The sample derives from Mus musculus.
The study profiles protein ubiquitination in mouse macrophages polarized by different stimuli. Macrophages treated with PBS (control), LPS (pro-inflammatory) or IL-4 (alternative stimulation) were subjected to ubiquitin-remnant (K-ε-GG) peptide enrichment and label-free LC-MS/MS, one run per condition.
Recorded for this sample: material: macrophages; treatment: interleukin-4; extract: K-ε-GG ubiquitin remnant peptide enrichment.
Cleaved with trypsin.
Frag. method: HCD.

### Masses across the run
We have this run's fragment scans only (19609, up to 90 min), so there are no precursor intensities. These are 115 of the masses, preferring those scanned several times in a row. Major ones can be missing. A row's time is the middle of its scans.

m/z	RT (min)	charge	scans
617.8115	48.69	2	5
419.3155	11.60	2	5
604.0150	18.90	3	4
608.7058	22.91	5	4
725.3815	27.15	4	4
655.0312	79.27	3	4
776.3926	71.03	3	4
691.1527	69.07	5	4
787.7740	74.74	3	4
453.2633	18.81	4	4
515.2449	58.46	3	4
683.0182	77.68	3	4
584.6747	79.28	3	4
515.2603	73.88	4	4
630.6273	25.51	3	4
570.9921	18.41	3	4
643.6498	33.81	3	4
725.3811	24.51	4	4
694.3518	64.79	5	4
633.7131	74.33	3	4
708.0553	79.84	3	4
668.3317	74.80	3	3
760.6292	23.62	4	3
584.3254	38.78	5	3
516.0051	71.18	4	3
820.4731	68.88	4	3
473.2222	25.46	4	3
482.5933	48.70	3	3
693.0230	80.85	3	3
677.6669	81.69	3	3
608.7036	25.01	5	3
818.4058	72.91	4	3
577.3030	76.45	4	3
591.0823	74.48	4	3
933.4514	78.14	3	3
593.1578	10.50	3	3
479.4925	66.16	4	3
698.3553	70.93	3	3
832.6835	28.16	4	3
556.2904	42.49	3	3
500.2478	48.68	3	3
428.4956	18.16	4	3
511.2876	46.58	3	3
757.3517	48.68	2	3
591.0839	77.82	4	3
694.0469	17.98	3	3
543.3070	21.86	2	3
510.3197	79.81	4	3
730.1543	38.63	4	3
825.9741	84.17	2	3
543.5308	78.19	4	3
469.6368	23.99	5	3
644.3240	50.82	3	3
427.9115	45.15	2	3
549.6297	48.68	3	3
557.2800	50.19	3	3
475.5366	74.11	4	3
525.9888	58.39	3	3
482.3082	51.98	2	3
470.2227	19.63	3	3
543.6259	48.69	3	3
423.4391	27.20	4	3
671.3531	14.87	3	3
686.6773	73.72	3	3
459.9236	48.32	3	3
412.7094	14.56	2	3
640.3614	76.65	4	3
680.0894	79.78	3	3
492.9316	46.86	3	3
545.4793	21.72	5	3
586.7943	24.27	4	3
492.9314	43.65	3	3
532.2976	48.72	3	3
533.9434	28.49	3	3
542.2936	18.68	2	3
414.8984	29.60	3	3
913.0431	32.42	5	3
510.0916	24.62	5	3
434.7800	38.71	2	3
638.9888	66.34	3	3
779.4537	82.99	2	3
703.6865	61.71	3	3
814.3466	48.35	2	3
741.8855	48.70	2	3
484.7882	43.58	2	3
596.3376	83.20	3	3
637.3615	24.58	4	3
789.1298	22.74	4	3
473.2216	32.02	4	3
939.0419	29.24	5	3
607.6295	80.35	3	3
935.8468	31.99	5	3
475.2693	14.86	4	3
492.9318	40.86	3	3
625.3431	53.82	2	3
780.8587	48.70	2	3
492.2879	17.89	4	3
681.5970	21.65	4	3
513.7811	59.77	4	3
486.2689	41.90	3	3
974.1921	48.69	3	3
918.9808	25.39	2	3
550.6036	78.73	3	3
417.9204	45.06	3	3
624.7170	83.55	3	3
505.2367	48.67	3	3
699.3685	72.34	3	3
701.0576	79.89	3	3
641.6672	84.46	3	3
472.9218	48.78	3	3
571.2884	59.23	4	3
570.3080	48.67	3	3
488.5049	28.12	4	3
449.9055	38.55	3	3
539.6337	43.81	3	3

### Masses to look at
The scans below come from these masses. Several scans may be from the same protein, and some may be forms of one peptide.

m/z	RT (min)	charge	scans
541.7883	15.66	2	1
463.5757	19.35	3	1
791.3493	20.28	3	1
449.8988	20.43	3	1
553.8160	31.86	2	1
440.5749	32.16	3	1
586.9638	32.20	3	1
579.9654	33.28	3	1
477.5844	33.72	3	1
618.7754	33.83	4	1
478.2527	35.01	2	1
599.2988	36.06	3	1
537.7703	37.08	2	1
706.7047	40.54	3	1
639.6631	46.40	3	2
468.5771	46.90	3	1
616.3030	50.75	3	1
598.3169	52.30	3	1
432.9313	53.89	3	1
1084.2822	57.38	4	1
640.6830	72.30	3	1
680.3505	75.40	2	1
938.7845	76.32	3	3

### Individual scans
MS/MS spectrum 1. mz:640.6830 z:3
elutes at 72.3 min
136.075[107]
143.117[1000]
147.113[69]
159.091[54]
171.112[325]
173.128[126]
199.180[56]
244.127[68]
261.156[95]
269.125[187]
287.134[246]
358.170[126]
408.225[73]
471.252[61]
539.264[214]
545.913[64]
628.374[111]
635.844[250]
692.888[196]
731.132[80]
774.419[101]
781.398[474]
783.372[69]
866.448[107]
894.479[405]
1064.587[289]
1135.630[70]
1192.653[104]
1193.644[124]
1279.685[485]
Proposed peptides: {"AVGTQALSGAGLLK[GG]MFNK": "99%"}
Peaks accounted for:
ion	m/z
a(2)	143.117
y(11)	1279.685
y(5)	781.398
y(6)	894.479
b(2)	171.112
y(8)	1064.587
internal-GTQ	287.134
y(4)	539.264
internal-GTQ-H2O	269.125
internal-GTQA	358.170
y(16)-H2O++	866.448
y(10)	1192.653
y(2)	261.156
y(3)	408.225
y(9)	1135.630
y(1)	147.113
y(2)-NH3	244.127

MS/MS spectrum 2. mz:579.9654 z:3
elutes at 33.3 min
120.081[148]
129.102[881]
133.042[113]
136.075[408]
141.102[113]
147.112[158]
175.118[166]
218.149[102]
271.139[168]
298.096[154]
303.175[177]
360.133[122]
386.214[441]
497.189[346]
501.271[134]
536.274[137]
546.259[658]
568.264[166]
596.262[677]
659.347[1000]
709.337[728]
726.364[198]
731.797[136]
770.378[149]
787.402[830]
Proposed peptides: {"HC[Carbamidomethyl]QAVLK[GG]QLNEQR": "99%"}
Peaks accounted for:
ion	m/z
y(5)	659.347
y(6)	787.402
b(6)	709.337
b(5)	596.262
y(4)	546.259
b(4)	497.189
y(2)	303.175
a(5)	568.264
y(1)	175.118
b(2)	298.096
y(6)-NH3	770.378
internal-C[Carbamidomethyl]QA	360.133
immonium C(cam)	133.042

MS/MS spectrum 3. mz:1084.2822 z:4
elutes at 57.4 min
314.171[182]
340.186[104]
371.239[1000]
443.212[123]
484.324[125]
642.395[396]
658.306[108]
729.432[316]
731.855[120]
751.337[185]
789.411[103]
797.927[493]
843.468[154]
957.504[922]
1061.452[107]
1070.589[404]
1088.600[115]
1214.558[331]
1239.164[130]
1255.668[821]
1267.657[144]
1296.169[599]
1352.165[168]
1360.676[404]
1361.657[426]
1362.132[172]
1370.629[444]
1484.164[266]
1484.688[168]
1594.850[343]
Proposed peptides: {"LEAEQSANSK[GG]EEALEGGGEDRLPSQPEIGQLNNSGTLPVR": "90%"}
Peaks accounted for:
ion	m/z
y(3)	371.239
y(9)	957.504
y(12)	1255.668
y(25)++	1296.169
y(15)++	797.927
b(25)++	1370.629
b(25)-H2O++	1361.657
y(10)	1070.589
y(26)++	1360.676
y(6)	642.395
y(15)	1594.850
b(22)++	1214.558
y(7)	729.432
b(13)++	751.337
b(3)	314.171
b(25)-NH3++	1362.132
y(26)-NH3++	1352.165
y(8)	843.468
y(24)++	1267.657
y(23)++	1239.164
y(4)	484.324
b(4)	443.212
y(20)++	1088.600
b(6)	658.306
internal-PEI	340.186
y(15)-NH3++	789.411

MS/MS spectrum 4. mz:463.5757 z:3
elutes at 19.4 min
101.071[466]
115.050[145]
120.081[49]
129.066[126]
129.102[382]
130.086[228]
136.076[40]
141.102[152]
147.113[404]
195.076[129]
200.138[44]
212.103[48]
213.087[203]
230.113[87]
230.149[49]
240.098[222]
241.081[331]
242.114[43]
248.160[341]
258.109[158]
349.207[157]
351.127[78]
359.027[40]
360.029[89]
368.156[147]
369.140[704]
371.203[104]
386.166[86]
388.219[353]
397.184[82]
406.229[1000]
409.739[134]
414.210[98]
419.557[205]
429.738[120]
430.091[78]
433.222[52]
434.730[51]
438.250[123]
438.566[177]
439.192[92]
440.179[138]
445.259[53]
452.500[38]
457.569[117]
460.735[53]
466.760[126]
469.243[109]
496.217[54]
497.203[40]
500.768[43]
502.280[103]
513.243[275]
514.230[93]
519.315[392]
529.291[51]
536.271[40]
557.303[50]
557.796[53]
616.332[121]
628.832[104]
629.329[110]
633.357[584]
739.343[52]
Proposed peptides: {"QEQAGK[GG]NLGTTK": "99%"}
Peaks accounted for:
ion	m/z
y(4)	406.229
b(3)-NH3	369.140
y(6)	633.357
a(1)	101.071
y(1)	147.113
y(5)	519.315
y(1)-H2O	129.102
y(4)-H2O	388.219
y(2)	248.160
b(2)-NH3	241.081
y(1)-NH3	130.086
b(2)-H2O	240.098
b(2)	258.109
y(3)	349.207
b(3)-H2O	368.156
b(4)-NH3	440.179
y(8)++	466.760
internal-AG	129.066
y(7)++	438.250
y(6)-NH3	616.332
y(7)-NH3++	429.738
precursor-H2O+++	457.569
internal-AGK[GG]	371.203
y(9)++	502.280
internal-GK[GG]N	414.210
b(5)	514.230
b(4)-H2O	439.192
a(2)	230.113
b(3)	386.166
b(5)-H2O	496.217
y(10)-NH3++	557.796
b(6)-NH3	739.343
y(10)-H2O++	557.303
y(2)-H2O	230.149
b(5)-NH3	497.203

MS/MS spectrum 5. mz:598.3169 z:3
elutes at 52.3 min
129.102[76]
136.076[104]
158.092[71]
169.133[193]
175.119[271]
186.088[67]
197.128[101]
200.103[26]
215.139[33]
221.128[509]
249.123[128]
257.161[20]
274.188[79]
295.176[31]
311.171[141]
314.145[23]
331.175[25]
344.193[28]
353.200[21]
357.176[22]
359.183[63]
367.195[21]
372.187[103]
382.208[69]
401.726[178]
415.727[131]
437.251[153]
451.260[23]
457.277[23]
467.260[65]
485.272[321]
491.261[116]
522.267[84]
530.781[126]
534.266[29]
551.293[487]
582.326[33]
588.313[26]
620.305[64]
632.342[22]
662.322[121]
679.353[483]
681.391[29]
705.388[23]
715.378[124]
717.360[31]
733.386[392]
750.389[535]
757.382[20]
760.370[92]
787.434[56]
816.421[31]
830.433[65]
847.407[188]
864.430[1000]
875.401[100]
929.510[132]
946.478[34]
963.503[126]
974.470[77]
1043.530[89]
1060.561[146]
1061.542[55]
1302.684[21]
Proposed peptides: {"TFK[GG]ELPVNAQNYVR": "99%"}
Peaks accounted for:
ion	m/z
y(7)	864.430
y(6)	750.389
a(2)	221.128
y(4)	551.293
y(5)	679.353
b(5)	733.386
internal-K[GG]EL	485.272
y(1)	175.119
internal-PV-CO	169.133
y(7)-NH3	847.407
y(3)	437.251
y(9)	1060.561
internal-PVN	311.171
b(7)	929.510
b(6)++	415.727
b(2)	249.123
y(9)++	530.781
y(8)	963.503
b(5)-H2O	715.378
y(5)-NH3	662.322
b(3)	491.261
immonium Y	136.076
internal-K[GG]E	372.187
internal-PV	197.128
y(9)-NH3	1043.530
y(9)-NH3++	522.267
y(2)	274.188
y(1)-NH3	158.092
internal-PVNA	382.208
internal-NA	186.088
internal-K[GG]EL-H2O	467.260
b(4)	620.305
y(8)-NH3	946.478
internal-K[GG]ELP	582.326
y(4)-NH3	534.266
internal-K[GG]E-CO	344.193
internal-AQ	200.103
internal-NAQ	314.145
a(5)	705.388
internal-FK[GG]EL	632.342
y(11)	1302.684
b(5)++	367.195
y(2)-NH3	257.161

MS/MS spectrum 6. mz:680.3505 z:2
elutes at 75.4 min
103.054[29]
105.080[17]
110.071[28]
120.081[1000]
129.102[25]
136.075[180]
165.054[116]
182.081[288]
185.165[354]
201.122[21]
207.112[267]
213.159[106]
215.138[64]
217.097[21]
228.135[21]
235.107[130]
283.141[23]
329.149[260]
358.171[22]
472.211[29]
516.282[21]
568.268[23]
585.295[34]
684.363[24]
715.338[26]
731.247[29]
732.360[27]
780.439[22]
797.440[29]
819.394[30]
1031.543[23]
Proposed peptides: no confident match

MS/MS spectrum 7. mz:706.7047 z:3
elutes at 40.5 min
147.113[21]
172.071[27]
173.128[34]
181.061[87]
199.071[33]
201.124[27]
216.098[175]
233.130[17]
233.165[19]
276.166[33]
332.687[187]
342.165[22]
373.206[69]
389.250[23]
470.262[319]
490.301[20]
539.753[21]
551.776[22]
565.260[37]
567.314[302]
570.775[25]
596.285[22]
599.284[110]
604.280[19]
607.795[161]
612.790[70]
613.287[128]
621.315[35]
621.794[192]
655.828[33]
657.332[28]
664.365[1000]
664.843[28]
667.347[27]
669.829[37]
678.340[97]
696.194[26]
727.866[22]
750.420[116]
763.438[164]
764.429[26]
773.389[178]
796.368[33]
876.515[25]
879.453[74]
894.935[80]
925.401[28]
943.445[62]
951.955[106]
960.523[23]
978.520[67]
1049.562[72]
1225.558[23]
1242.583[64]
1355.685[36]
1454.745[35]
Proposed peptides: {"LSEK[GG]HSQNGFIVPPPPEK": "90%"}
Peaks accounted for:
ion	m/z
y(6)	664.365
y(4)	470.262
y(5)	567.314
b(10)++	621.794
y(6)++	332.687
internal-SQ	216.098
y(7)	763.438
b(10)-NH3++	613.287
b(11)++	678.340
b(10)-H2O++	612.790
y(3)	373.206
b(10)	1242.583
b(11)-NH3++	669.829
b(11)	1355.685
b(12)	1454.745
a(2)	173.128
b(2)	201.124
internal-NG	172.071
y(8)	876.515
b(10)-NH3	1225.558
b(12)++	727.866
y(1)	147.113
b(9)-NH3++	539.753

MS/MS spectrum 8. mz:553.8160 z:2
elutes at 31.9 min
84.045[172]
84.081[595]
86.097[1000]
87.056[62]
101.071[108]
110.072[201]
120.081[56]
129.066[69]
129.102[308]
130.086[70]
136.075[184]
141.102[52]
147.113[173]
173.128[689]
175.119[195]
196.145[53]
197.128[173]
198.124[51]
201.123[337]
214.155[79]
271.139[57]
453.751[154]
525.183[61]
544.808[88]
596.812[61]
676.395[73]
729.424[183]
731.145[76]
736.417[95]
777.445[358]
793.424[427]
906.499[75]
Proposed peptides: {"SLIGM[Oxidation]TK[GG]VK": "55%", "something else": "45%"}
Peaks accounted for:
ion	m/z
immonium L/I	86.097
a(2)	173.128
immonium K-NH3	84.081
y(6)	793.424
b(2)	201.123
y(1)-H2O	129.102
y(6)-CH4SO	729.424
y(1)	147.113
y(7)++	453.751
y(5)	736.417
precursor-H2O++	544.808
y(7)	906.499
y(1)-NH3	130.086

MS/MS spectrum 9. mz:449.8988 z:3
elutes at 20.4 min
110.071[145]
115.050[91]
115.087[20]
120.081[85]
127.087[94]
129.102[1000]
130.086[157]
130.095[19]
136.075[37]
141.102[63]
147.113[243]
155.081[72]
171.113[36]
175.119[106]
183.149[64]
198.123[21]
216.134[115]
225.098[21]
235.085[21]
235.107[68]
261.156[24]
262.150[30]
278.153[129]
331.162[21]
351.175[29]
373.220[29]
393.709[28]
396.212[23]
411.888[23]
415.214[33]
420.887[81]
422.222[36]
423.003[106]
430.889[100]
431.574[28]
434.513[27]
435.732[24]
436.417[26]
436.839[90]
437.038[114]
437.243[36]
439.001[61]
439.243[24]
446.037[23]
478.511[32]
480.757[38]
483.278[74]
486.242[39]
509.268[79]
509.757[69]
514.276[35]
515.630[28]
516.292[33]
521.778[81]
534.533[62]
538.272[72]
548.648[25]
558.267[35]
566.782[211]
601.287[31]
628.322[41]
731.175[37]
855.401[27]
Proposed peptides: {"SKDFK[GG]NHVMK": "99%"}
Peaks accounted for:
ion	m/z
y(1)-H2O	129.102
y(1)	147.113
y(8)++	566.782
y(1)-NH3	130.086
immonium H	110.071
y(2)	278.153
b(2)	216.134
immonium F	120.081
y(9)+++	420.887
y(7)++	509.268
y(5)	628.322
b(7)++	486.242
y(4)	514.276
y(8)-NH3++	558.267
b(9)++	601.287
internal-NHV	351.175
y(6)++	435.732
b(3)	331.162
b(2)-H2O	198.123

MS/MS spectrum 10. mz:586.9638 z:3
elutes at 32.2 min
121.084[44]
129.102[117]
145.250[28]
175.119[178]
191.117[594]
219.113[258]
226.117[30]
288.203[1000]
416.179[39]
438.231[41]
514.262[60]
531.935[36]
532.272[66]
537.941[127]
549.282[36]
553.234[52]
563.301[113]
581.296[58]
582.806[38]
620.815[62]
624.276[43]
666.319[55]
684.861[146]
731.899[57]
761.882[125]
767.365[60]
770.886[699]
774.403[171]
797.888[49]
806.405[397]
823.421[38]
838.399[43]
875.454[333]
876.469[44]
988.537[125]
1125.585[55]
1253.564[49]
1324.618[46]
Proposed peptides: {"FAGDKDHLTK[GG]EDLR": "99%"}
Peaks accounted for:
ion	m/z
y(2)	288.203
y(12)++	770.886
a(2)	191.117
y(13)++	806.405
y(6)	875.454
b(2)	219.113
y(1)	175.119
y(5)	774.403
y(10)++	684.861
y(13)+++	537.941
y(12)-H2O++	761.882
y(7)	988.537
y(8)++	563.301
y(4)	532.272
y(9)++	620.815
y(4)-H2O	514.262
y(8)	1125.585
y(13)-NH3++	797.888
y(6)++	438.231
internal-GDKD	416.179

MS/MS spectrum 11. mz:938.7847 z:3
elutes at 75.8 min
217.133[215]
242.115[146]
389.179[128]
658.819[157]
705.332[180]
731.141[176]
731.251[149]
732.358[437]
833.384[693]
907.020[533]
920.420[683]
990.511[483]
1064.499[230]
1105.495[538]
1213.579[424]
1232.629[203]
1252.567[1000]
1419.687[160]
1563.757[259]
Proposed peptides: unidentified

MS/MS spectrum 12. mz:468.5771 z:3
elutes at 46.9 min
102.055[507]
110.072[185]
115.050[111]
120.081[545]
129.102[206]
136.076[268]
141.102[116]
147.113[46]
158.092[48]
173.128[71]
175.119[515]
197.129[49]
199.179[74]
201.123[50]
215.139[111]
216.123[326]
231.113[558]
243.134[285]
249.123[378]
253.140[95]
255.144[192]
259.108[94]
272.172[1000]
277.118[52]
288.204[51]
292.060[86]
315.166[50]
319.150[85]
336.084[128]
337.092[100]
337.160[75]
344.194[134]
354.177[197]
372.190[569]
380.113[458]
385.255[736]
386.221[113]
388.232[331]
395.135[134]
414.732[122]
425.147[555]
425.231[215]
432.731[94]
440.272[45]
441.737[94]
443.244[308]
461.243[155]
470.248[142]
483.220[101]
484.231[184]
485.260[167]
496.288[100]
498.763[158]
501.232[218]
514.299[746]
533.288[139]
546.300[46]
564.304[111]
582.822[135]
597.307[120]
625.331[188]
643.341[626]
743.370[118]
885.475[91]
Proposed peptides: {"EFLEK[GG]EELPR": "99%"}
Peaks accounted for:
ion	m/z
y(2)	272.172
y(4)	514.299
y(3)	385.255
y(5)	643.341
b(3)-H2O	372.190
immonium F	120.081
y(1)	175.119
a(1)	102.055
a(2)	249.123
y(6)++	443.244
internal-LE	243.134
b(4)-H2O	501.232
y(2)-NH3	255.144
y(5)-H2O	625.331
y(7)-H2O++	498.763
b(5)-H2O	743.370
y(8)++	564.304
internal-LE-CO	215.139
y(4)-H2O	496.288
b(2)-H2O	259.108
y(6)	885.475
b(2)	277.118
y(1)-NH3	158.092

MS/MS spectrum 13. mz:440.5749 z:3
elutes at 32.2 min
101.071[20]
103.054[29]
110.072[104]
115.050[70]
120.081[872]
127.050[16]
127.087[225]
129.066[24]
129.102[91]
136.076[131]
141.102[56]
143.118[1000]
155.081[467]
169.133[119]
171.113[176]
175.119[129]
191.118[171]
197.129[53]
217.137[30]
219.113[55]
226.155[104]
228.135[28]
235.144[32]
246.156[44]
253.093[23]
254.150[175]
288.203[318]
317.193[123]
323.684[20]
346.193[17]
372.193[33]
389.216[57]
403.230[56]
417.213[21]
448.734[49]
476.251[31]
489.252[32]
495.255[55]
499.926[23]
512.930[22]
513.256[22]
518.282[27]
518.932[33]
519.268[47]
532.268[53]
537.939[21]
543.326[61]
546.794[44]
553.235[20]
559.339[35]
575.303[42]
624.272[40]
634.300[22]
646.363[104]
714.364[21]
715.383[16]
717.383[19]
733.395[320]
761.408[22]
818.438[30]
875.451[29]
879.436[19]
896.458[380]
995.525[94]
Proposed peptides: {"GIGPVYSSK[GG]AAR": "99%"}
Peaks accounted for:
ion	m/z
a(2)	143.118
internal-GP	155.081
y(7)	896.458
y(6)	733.395
internal-GP-CO	127.087
b(2)	171.113
internal-GPV	254.150
immonium Y	136.076
y(1)	175.119
y(3)	317.193
internal-PV-CO	169.133
y(5)	646.363
y(8)	995.525
internal-PV	197.129
y(7)++	448.734
y(9)++	546.794
y(2)	246.156
y(10)++	575.303
b(3)	228.135
internal-GPVY	417.213
y(5)++	323.684
y(7)-NH3	879.436
y(6)-H2O	715.383

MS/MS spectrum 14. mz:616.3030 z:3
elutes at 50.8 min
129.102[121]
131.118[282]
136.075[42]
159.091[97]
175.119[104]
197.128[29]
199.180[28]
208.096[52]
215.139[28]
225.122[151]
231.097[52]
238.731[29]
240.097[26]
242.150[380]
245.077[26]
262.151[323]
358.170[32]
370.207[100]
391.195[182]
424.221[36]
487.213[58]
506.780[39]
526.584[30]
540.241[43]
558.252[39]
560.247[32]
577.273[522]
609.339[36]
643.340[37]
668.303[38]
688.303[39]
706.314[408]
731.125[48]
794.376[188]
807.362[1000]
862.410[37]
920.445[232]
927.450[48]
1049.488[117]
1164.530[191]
Proposed peptides: {"LQQAK[GG]DEITEWESR": "99%"}
Peaks accounted for:
ion	m/z
y(6)	807.362
y(4)	577.273
y(5)	706.314
b(2)	242.150
y(2)	262.151
y(7)	920.445
y(12)-H2O++	794.376
y(3)	391.195
b(2)-NH3	225.122
y(8)	1049.488
y(1)	175.119
b(3)	370.207
immonium W	159.091
internal-K[GG]DE	487.213
internal-TE	231.097
b(7)	927.450
internal-AK[GG]DE	558.252
y(5)-H2O	688.303
b(4)-NH3	424.221
internal-K[GG]D	358.170
y(4)-NH3	560.247
internal-IT-H2O	197.128
internal-IT	215.139
internal-DE	245.077

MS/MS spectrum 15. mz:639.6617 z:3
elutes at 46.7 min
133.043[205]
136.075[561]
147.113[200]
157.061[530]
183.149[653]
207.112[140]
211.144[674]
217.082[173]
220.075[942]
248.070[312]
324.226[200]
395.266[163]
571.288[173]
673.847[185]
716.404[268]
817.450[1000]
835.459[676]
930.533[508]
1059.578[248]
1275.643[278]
Proposed peptides: {"C[Carbamidomethyl]SPLLASEEITK[GG]QQAK": "98%"}
Peaks accounted for:
ion	m/z
y(6)	817.450
a(2)	220.075
y(14)++	835.459
internal-PL	211.144
internal-PL-CO	183.149
y(7)	930.533
b(2)	248.070
y(10)	1275.643
y(5)	716.404
y(8)	1059.578
a(1)	133.043
y(1)	147.113
internal-PLL	324.226
y(11)++	673.847
b(5)	571.288
internal-SE	217.082
internal-PLLA	395.266

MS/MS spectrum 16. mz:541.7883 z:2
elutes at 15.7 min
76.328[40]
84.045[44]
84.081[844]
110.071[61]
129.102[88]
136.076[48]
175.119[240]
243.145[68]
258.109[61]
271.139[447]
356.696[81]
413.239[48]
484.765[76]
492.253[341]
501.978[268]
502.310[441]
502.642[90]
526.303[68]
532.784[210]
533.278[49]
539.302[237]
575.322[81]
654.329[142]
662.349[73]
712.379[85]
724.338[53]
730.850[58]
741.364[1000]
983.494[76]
Proposed peptides: {"VK[GG]SDGGHIR": "95%"}
Peaks accounted for:
ion	m/z
y(7)	741.364
y(8)++	492.253
y(1)	175.119
y(5)	539.302
precursor-H2O++	532.784
y(6)	654.329
y(8)	983.494
immonium H	110.071
y(7)-NH3	724.338
precursor-NH3++	533.278

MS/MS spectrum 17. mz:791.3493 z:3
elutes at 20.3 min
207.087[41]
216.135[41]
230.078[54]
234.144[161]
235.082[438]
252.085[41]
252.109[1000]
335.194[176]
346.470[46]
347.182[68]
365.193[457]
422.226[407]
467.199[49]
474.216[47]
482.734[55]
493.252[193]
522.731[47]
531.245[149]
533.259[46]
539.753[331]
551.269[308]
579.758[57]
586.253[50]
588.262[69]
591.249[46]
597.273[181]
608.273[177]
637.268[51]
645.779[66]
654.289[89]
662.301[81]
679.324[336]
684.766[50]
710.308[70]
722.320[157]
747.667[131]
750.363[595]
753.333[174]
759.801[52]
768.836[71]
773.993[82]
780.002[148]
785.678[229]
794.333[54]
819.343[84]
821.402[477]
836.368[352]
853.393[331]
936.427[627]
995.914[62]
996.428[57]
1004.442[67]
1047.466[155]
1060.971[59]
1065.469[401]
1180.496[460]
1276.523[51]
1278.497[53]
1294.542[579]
Proposed peptides: {"NHLQDNNK[GG]NDEDAAQESTSK": "99%"}
Peaks accounted for:
ion	m/z
b(2)	252.109
y(9)	936.427
y(7)	750.363
y(12)	1294.542
y(8)	821.402
y(11)	1180.496
b(3)	365.193
b(2)-NH3	235.082
y(4)	422.226
y(10)	1065.469
b(7)	836.368
y(6)	679.324
b(8)++	539.753
y(5)	551.269
precursor-NH3+++	785.678
b(4)	493.252
b(5)	608.273
y(3)	335.194
y(19)+++	753.333
y(2)	234.144
b(6)	722.320
y(10)-H2O	1047.466
b(8)-NH3++	531.245
b(10)++	654.289
b(7)-NH3	819.343
y(6)-NH3	662.301
y(13)++	768.836
b(9)-NH3++	588.262
b(3)-H2O	347.182
b(10)-NH3++	645.779
y(17)-NH3++	995.914
y(18)++	1060.971
internal-DN	230.078
y(12)-H2O	1276.523
y(5)-H2O	533.259
b(5)-NH3	591.249
y(2)-H2O	216.135

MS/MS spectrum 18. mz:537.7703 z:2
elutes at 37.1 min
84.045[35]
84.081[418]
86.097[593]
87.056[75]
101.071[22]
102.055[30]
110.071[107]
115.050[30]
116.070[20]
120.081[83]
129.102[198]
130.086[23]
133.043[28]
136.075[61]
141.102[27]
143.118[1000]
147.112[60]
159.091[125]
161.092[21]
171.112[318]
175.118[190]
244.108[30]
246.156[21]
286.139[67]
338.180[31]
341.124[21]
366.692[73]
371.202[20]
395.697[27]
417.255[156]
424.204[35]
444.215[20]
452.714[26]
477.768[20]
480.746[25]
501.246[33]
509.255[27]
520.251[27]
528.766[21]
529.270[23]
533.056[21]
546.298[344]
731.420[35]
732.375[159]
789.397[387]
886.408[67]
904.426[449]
Proposed peptides: {"GLDGWEK[GG]R": "99%"}
Peaks accounted for:
ion	m/z
a(2)	143.118
immonium L/I	86.097
y(6)	904.426
y(5)	789.397
y(3)	546.298
b(2)	171.112
y(1)	175.118
y(4)	732.375
y(2)	417.255
immonium W	159.091
y(4)++	366.692
b(3)	286.139
y(6)-H2O	886.408
immonium E-H2O	84.045
immonium E	102.055
internal-GW	244.108
y(7)++	509.255
y(6)++	452.714
y(3)-NH3	529.270
precursor-H2O++	528.766

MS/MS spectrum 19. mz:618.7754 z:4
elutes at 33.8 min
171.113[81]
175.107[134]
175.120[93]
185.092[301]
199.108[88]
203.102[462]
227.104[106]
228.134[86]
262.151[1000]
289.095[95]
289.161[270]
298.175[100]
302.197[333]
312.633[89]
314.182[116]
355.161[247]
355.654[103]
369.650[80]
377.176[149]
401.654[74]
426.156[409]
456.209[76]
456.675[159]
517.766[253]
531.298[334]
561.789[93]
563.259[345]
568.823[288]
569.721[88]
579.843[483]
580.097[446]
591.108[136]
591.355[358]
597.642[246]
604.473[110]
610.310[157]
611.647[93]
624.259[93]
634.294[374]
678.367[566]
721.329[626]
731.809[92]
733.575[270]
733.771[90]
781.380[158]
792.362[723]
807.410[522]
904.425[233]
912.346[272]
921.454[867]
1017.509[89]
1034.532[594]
Proposed peptides: {"C[Carbamidomethyl]QHPTC[Carbamidomethyl]QPEQTAK[GG]ASAWDSR": "99%"}
Peaks accounted for:
ion	m/z
y(2)	262.151
y(7)	792.362
y(6)	721.329
b(3)	426.156
y(5)	634.294
y(4)	563.259
b(7)	912.346
internal-QPE	355.161
b(7)++	456.675
y(3)	377.176
b(2)	289.095
y(1)	175.120
b(5)	624.259
b(5)++	312.633
b(9)++	569.721
internal-PEQT	456.209

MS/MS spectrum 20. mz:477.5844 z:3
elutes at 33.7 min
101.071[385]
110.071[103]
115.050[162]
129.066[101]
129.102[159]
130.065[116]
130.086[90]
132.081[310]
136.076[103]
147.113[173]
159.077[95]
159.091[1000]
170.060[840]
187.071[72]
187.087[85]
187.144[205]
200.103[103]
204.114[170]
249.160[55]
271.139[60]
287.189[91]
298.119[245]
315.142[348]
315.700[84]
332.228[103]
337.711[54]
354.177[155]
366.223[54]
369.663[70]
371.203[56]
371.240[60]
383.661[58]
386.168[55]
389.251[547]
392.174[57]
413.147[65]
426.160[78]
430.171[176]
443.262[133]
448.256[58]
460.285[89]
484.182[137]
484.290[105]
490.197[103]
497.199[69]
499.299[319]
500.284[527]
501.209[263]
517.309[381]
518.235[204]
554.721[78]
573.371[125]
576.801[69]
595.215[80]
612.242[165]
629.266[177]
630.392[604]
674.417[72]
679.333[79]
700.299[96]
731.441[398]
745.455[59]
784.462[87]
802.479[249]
Proposed peptides: {"WQDAQATLQK[GG]K": "99%"}
Peaks accounted for:
ion	m/z
immonium W	159.091
y(4)	630.392
y(2)	389.251
y(3)-NH3	500.284
y(5)	731.441
immonium Q	101.071
y(3)	517.309
b(2)	315.142
y(3)-H2O	499.299
b(4)	501.209
y(6)	802.479
b(2)-NH3	298.119
b(5)	629.266
b(3)	430.171
y(1)	147.113
b(5)-NH3	612.242
y(1)-H2O	129.102
b(4)-NH3	484.182
internal-LQK[GG]	484.290
internal-AQ	200.103
b(6)	700.299
internal-DA-CO	159.077
y(1)-NH3	130.086
y(6)-H2O	784.462
y(4)++	315.700
internal-DA	187.071
b(3)-NH3	413.147
y(2)-H2O	371.240
internal-AQA	271.139
internal-QK[GG]	371.203
internal-DAQA	386.168
y(5)++	366.223

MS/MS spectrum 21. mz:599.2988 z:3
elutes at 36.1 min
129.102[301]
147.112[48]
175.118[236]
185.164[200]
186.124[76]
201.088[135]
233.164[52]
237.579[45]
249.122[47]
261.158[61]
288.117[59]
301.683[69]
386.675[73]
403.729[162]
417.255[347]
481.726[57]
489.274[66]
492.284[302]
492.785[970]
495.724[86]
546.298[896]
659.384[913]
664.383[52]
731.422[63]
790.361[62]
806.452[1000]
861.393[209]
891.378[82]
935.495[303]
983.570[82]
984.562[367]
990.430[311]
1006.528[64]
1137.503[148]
Proposed peptides: {"VGKEDSSSAEFLEK[GG]R": "99%"}
Peaks accounted for:
ion	m/z
y(5)	806.452
y(4)	659.384
y(3)	546.298
y(2)	417.255
b(10)	990.430
y(6)	935.495
a(2)	129.102
y(1)	175.118
b(9)	861.393
y(5)++	403.729
b(11)	1137.503
internal-AE	201.088
b(10)++	495.724
internal-GK	186.124
b(8)-H2O++	386.675
y(7)	1006.528
b(8)	790.361
internal-FL	261.158
internal-SAE	288.117
internal-FL-CO	233.164

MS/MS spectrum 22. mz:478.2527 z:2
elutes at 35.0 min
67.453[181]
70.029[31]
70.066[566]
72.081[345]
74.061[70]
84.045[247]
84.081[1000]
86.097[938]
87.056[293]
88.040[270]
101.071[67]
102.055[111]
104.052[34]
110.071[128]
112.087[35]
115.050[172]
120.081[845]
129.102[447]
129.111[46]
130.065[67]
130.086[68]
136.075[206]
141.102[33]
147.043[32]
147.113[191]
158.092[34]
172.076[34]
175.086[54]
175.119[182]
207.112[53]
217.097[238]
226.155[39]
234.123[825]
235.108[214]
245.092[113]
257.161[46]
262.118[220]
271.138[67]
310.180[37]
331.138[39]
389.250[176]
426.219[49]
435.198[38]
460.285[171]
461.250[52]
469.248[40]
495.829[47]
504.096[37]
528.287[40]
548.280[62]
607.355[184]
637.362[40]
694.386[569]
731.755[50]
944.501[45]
Proposed peptides: {"NFSFAK[GG]K": "95%"}
Peaks accounted for:
ion	m/z
immonium K-NH3	84.081
immonium F	120.081
a(2)	234.123
y(5)	694.386
y(1)-H2O	129.102
a(1)	87.056
b(2)	262.118
y(1)	147.113
y(4)	607.355
y(2)	389.250
y(3)	460.285
b(2)-NH3	245.092
y(1)-NH3	130.086
internal-SFAK[GG]	548.280
internal-FAK[GG]	461.250
precursor-H2O++	469.248
b(3)-H2O	331.138

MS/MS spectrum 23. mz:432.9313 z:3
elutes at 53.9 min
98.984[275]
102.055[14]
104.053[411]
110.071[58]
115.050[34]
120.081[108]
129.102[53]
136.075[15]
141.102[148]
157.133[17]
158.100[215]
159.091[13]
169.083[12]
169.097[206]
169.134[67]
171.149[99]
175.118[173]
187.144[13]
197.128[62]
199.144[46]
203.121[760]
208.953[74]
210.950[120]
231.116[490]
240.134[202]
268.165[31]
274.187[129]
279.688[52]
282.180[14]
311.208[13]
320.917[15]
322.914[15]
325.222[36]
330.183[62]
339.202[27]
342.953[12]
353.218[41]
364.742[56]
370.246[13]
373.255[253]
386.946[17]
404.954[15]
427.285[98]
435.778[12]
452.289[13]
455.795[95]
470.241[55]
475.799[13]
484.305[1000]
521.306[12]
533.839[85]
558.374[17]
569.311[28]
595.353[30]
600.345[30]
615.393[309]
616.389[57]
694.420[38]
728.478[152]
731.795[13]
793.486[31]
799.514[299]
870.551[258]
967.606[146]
Proposed peptides: {"MVVPAALK[GG]VVR": "99%"}
Peaks accounted for:
ion	m/z
y(8)++	484.305
a(2)	203.121
b(2)	231.116
immonium M	104.053
y(4)	615.393
y(6)	799.514
y(7)	870.551
y(3)	373.255
internal-PA	169.097
internal-PAA	240.134
y(1)	175.118
y(5)	728.478
internal-PA-CO	141.102
y(8)	967.606
y(2)	274.187
internal-VV-CO	171.149
y(9)++	533.839
internal-VP-CO	169.134
b(3)	330.183
internal-VP	197.128
y(5)++	364.742
internal-VV	199.144
internal-PAAL	353.218
internal-PAALK[GG]V	694.420
internal-VPA	268.165
internal-PAALK[GG]	595.353
b(6)	569.311
internal-VPAA	339.202
y(7)++	435.778

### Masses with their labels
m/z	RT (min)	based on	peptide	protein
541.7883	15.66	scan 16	VK[GG]SDGGHIR	Zranb3
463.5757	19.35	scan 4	QEQAGK[GG]NLGTTK	Adss2
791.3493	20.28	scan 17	NHLQDNNK[GG]NDEDAAQESTSK	Zranb3
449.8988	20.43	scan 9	SKDFK[GG]NHVMK	Snx1
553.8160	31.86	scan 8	SLIGM[Oxidation]TK[GG]VK (uncertain)	Snx1, if the peptide is right
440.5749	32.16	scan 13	GIGPVYSSK[GG]AAR	Adss2
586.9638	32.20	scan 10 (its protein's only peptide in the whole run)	FAGDKDHLTK[GG]EDLR	S100a10 (rests on one peptide)
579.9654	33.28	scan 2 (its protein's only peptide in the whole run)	HC[Carbamidomethyl]QAVLK[GG]QLNEQR	Zbtb11 (rests on one peptide)
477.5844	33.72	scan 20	WQDAQATLQK[GG]K	Snx1
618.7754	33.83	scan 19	C[Carbamidomethyl]QHPTC[Carbamidomethyl]QPEQTAK[GG]ASAWDSR	Zranb3
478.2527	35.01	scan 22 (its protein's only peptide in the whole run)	NFSFAK[GG]K	Rabl2 (rests on one peptide)
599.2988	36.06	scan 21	VGKEDSSSAEFLEK[GG]R	Snx1
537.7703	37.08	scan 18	GLDGWEK[GG]R	Adss2
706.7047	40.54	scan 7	LSEK[GG]HSQNGFIVPPPPEK	Snx1
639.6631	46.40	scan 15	C[Carbamidomethyl]SPLLASEEITK[GG]QQAK	Zranb3
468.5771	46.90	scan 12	EFLEK[GG]EELPR	Snx1
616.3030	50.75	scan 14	LQQAK[GG]DEITEWESR	Snx1
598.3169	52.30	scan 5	TFK[GG]ELPVNAQNYVR	Adss2
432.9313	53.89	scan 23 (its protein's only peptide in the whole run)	MVVPAALK[GG]VVR	Rpl13a (rests on one peptide)
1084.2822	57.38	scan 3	LEAEQSANSK[GG]EEALEGGGEDRLPSQPEIGQLNNSGTLPVR	Zranb3
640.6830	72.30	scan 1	AVGTQALSGAGLLK[GG]MFNK	Snx1
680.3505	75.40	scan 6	unknown	-
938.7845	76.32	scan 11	unknown	-

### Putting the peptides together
- Scans 1, 7, 9, 12, 14, 20 and 21: 7 peptides of Sorting nexin-1 (Snx1, Q9WV80). These scans cover residues 197-214, 224-238, 263-290, 420-430, 446-459 and 486-495 of its 522 residues. Scan 8 may belong here too.
- Scans 3, 15, 16, 17 and 19: 5 peptides of DNA annealing helicase and endonuclease ZRANB3 (Zranb3, Q6NZP1). These scans cover residues 651-670, 686-725, 805-820, 841-849 and 905-924 of its 1069 residues.
- Scans 4, 5, 13 and 18: 4 peptides of Adenylosuccinate synthetase isozyme 2 (Adss2, P46664). These scans cover residues 119-126, 152-163, 165-176 and 417-430 of its 456 residues.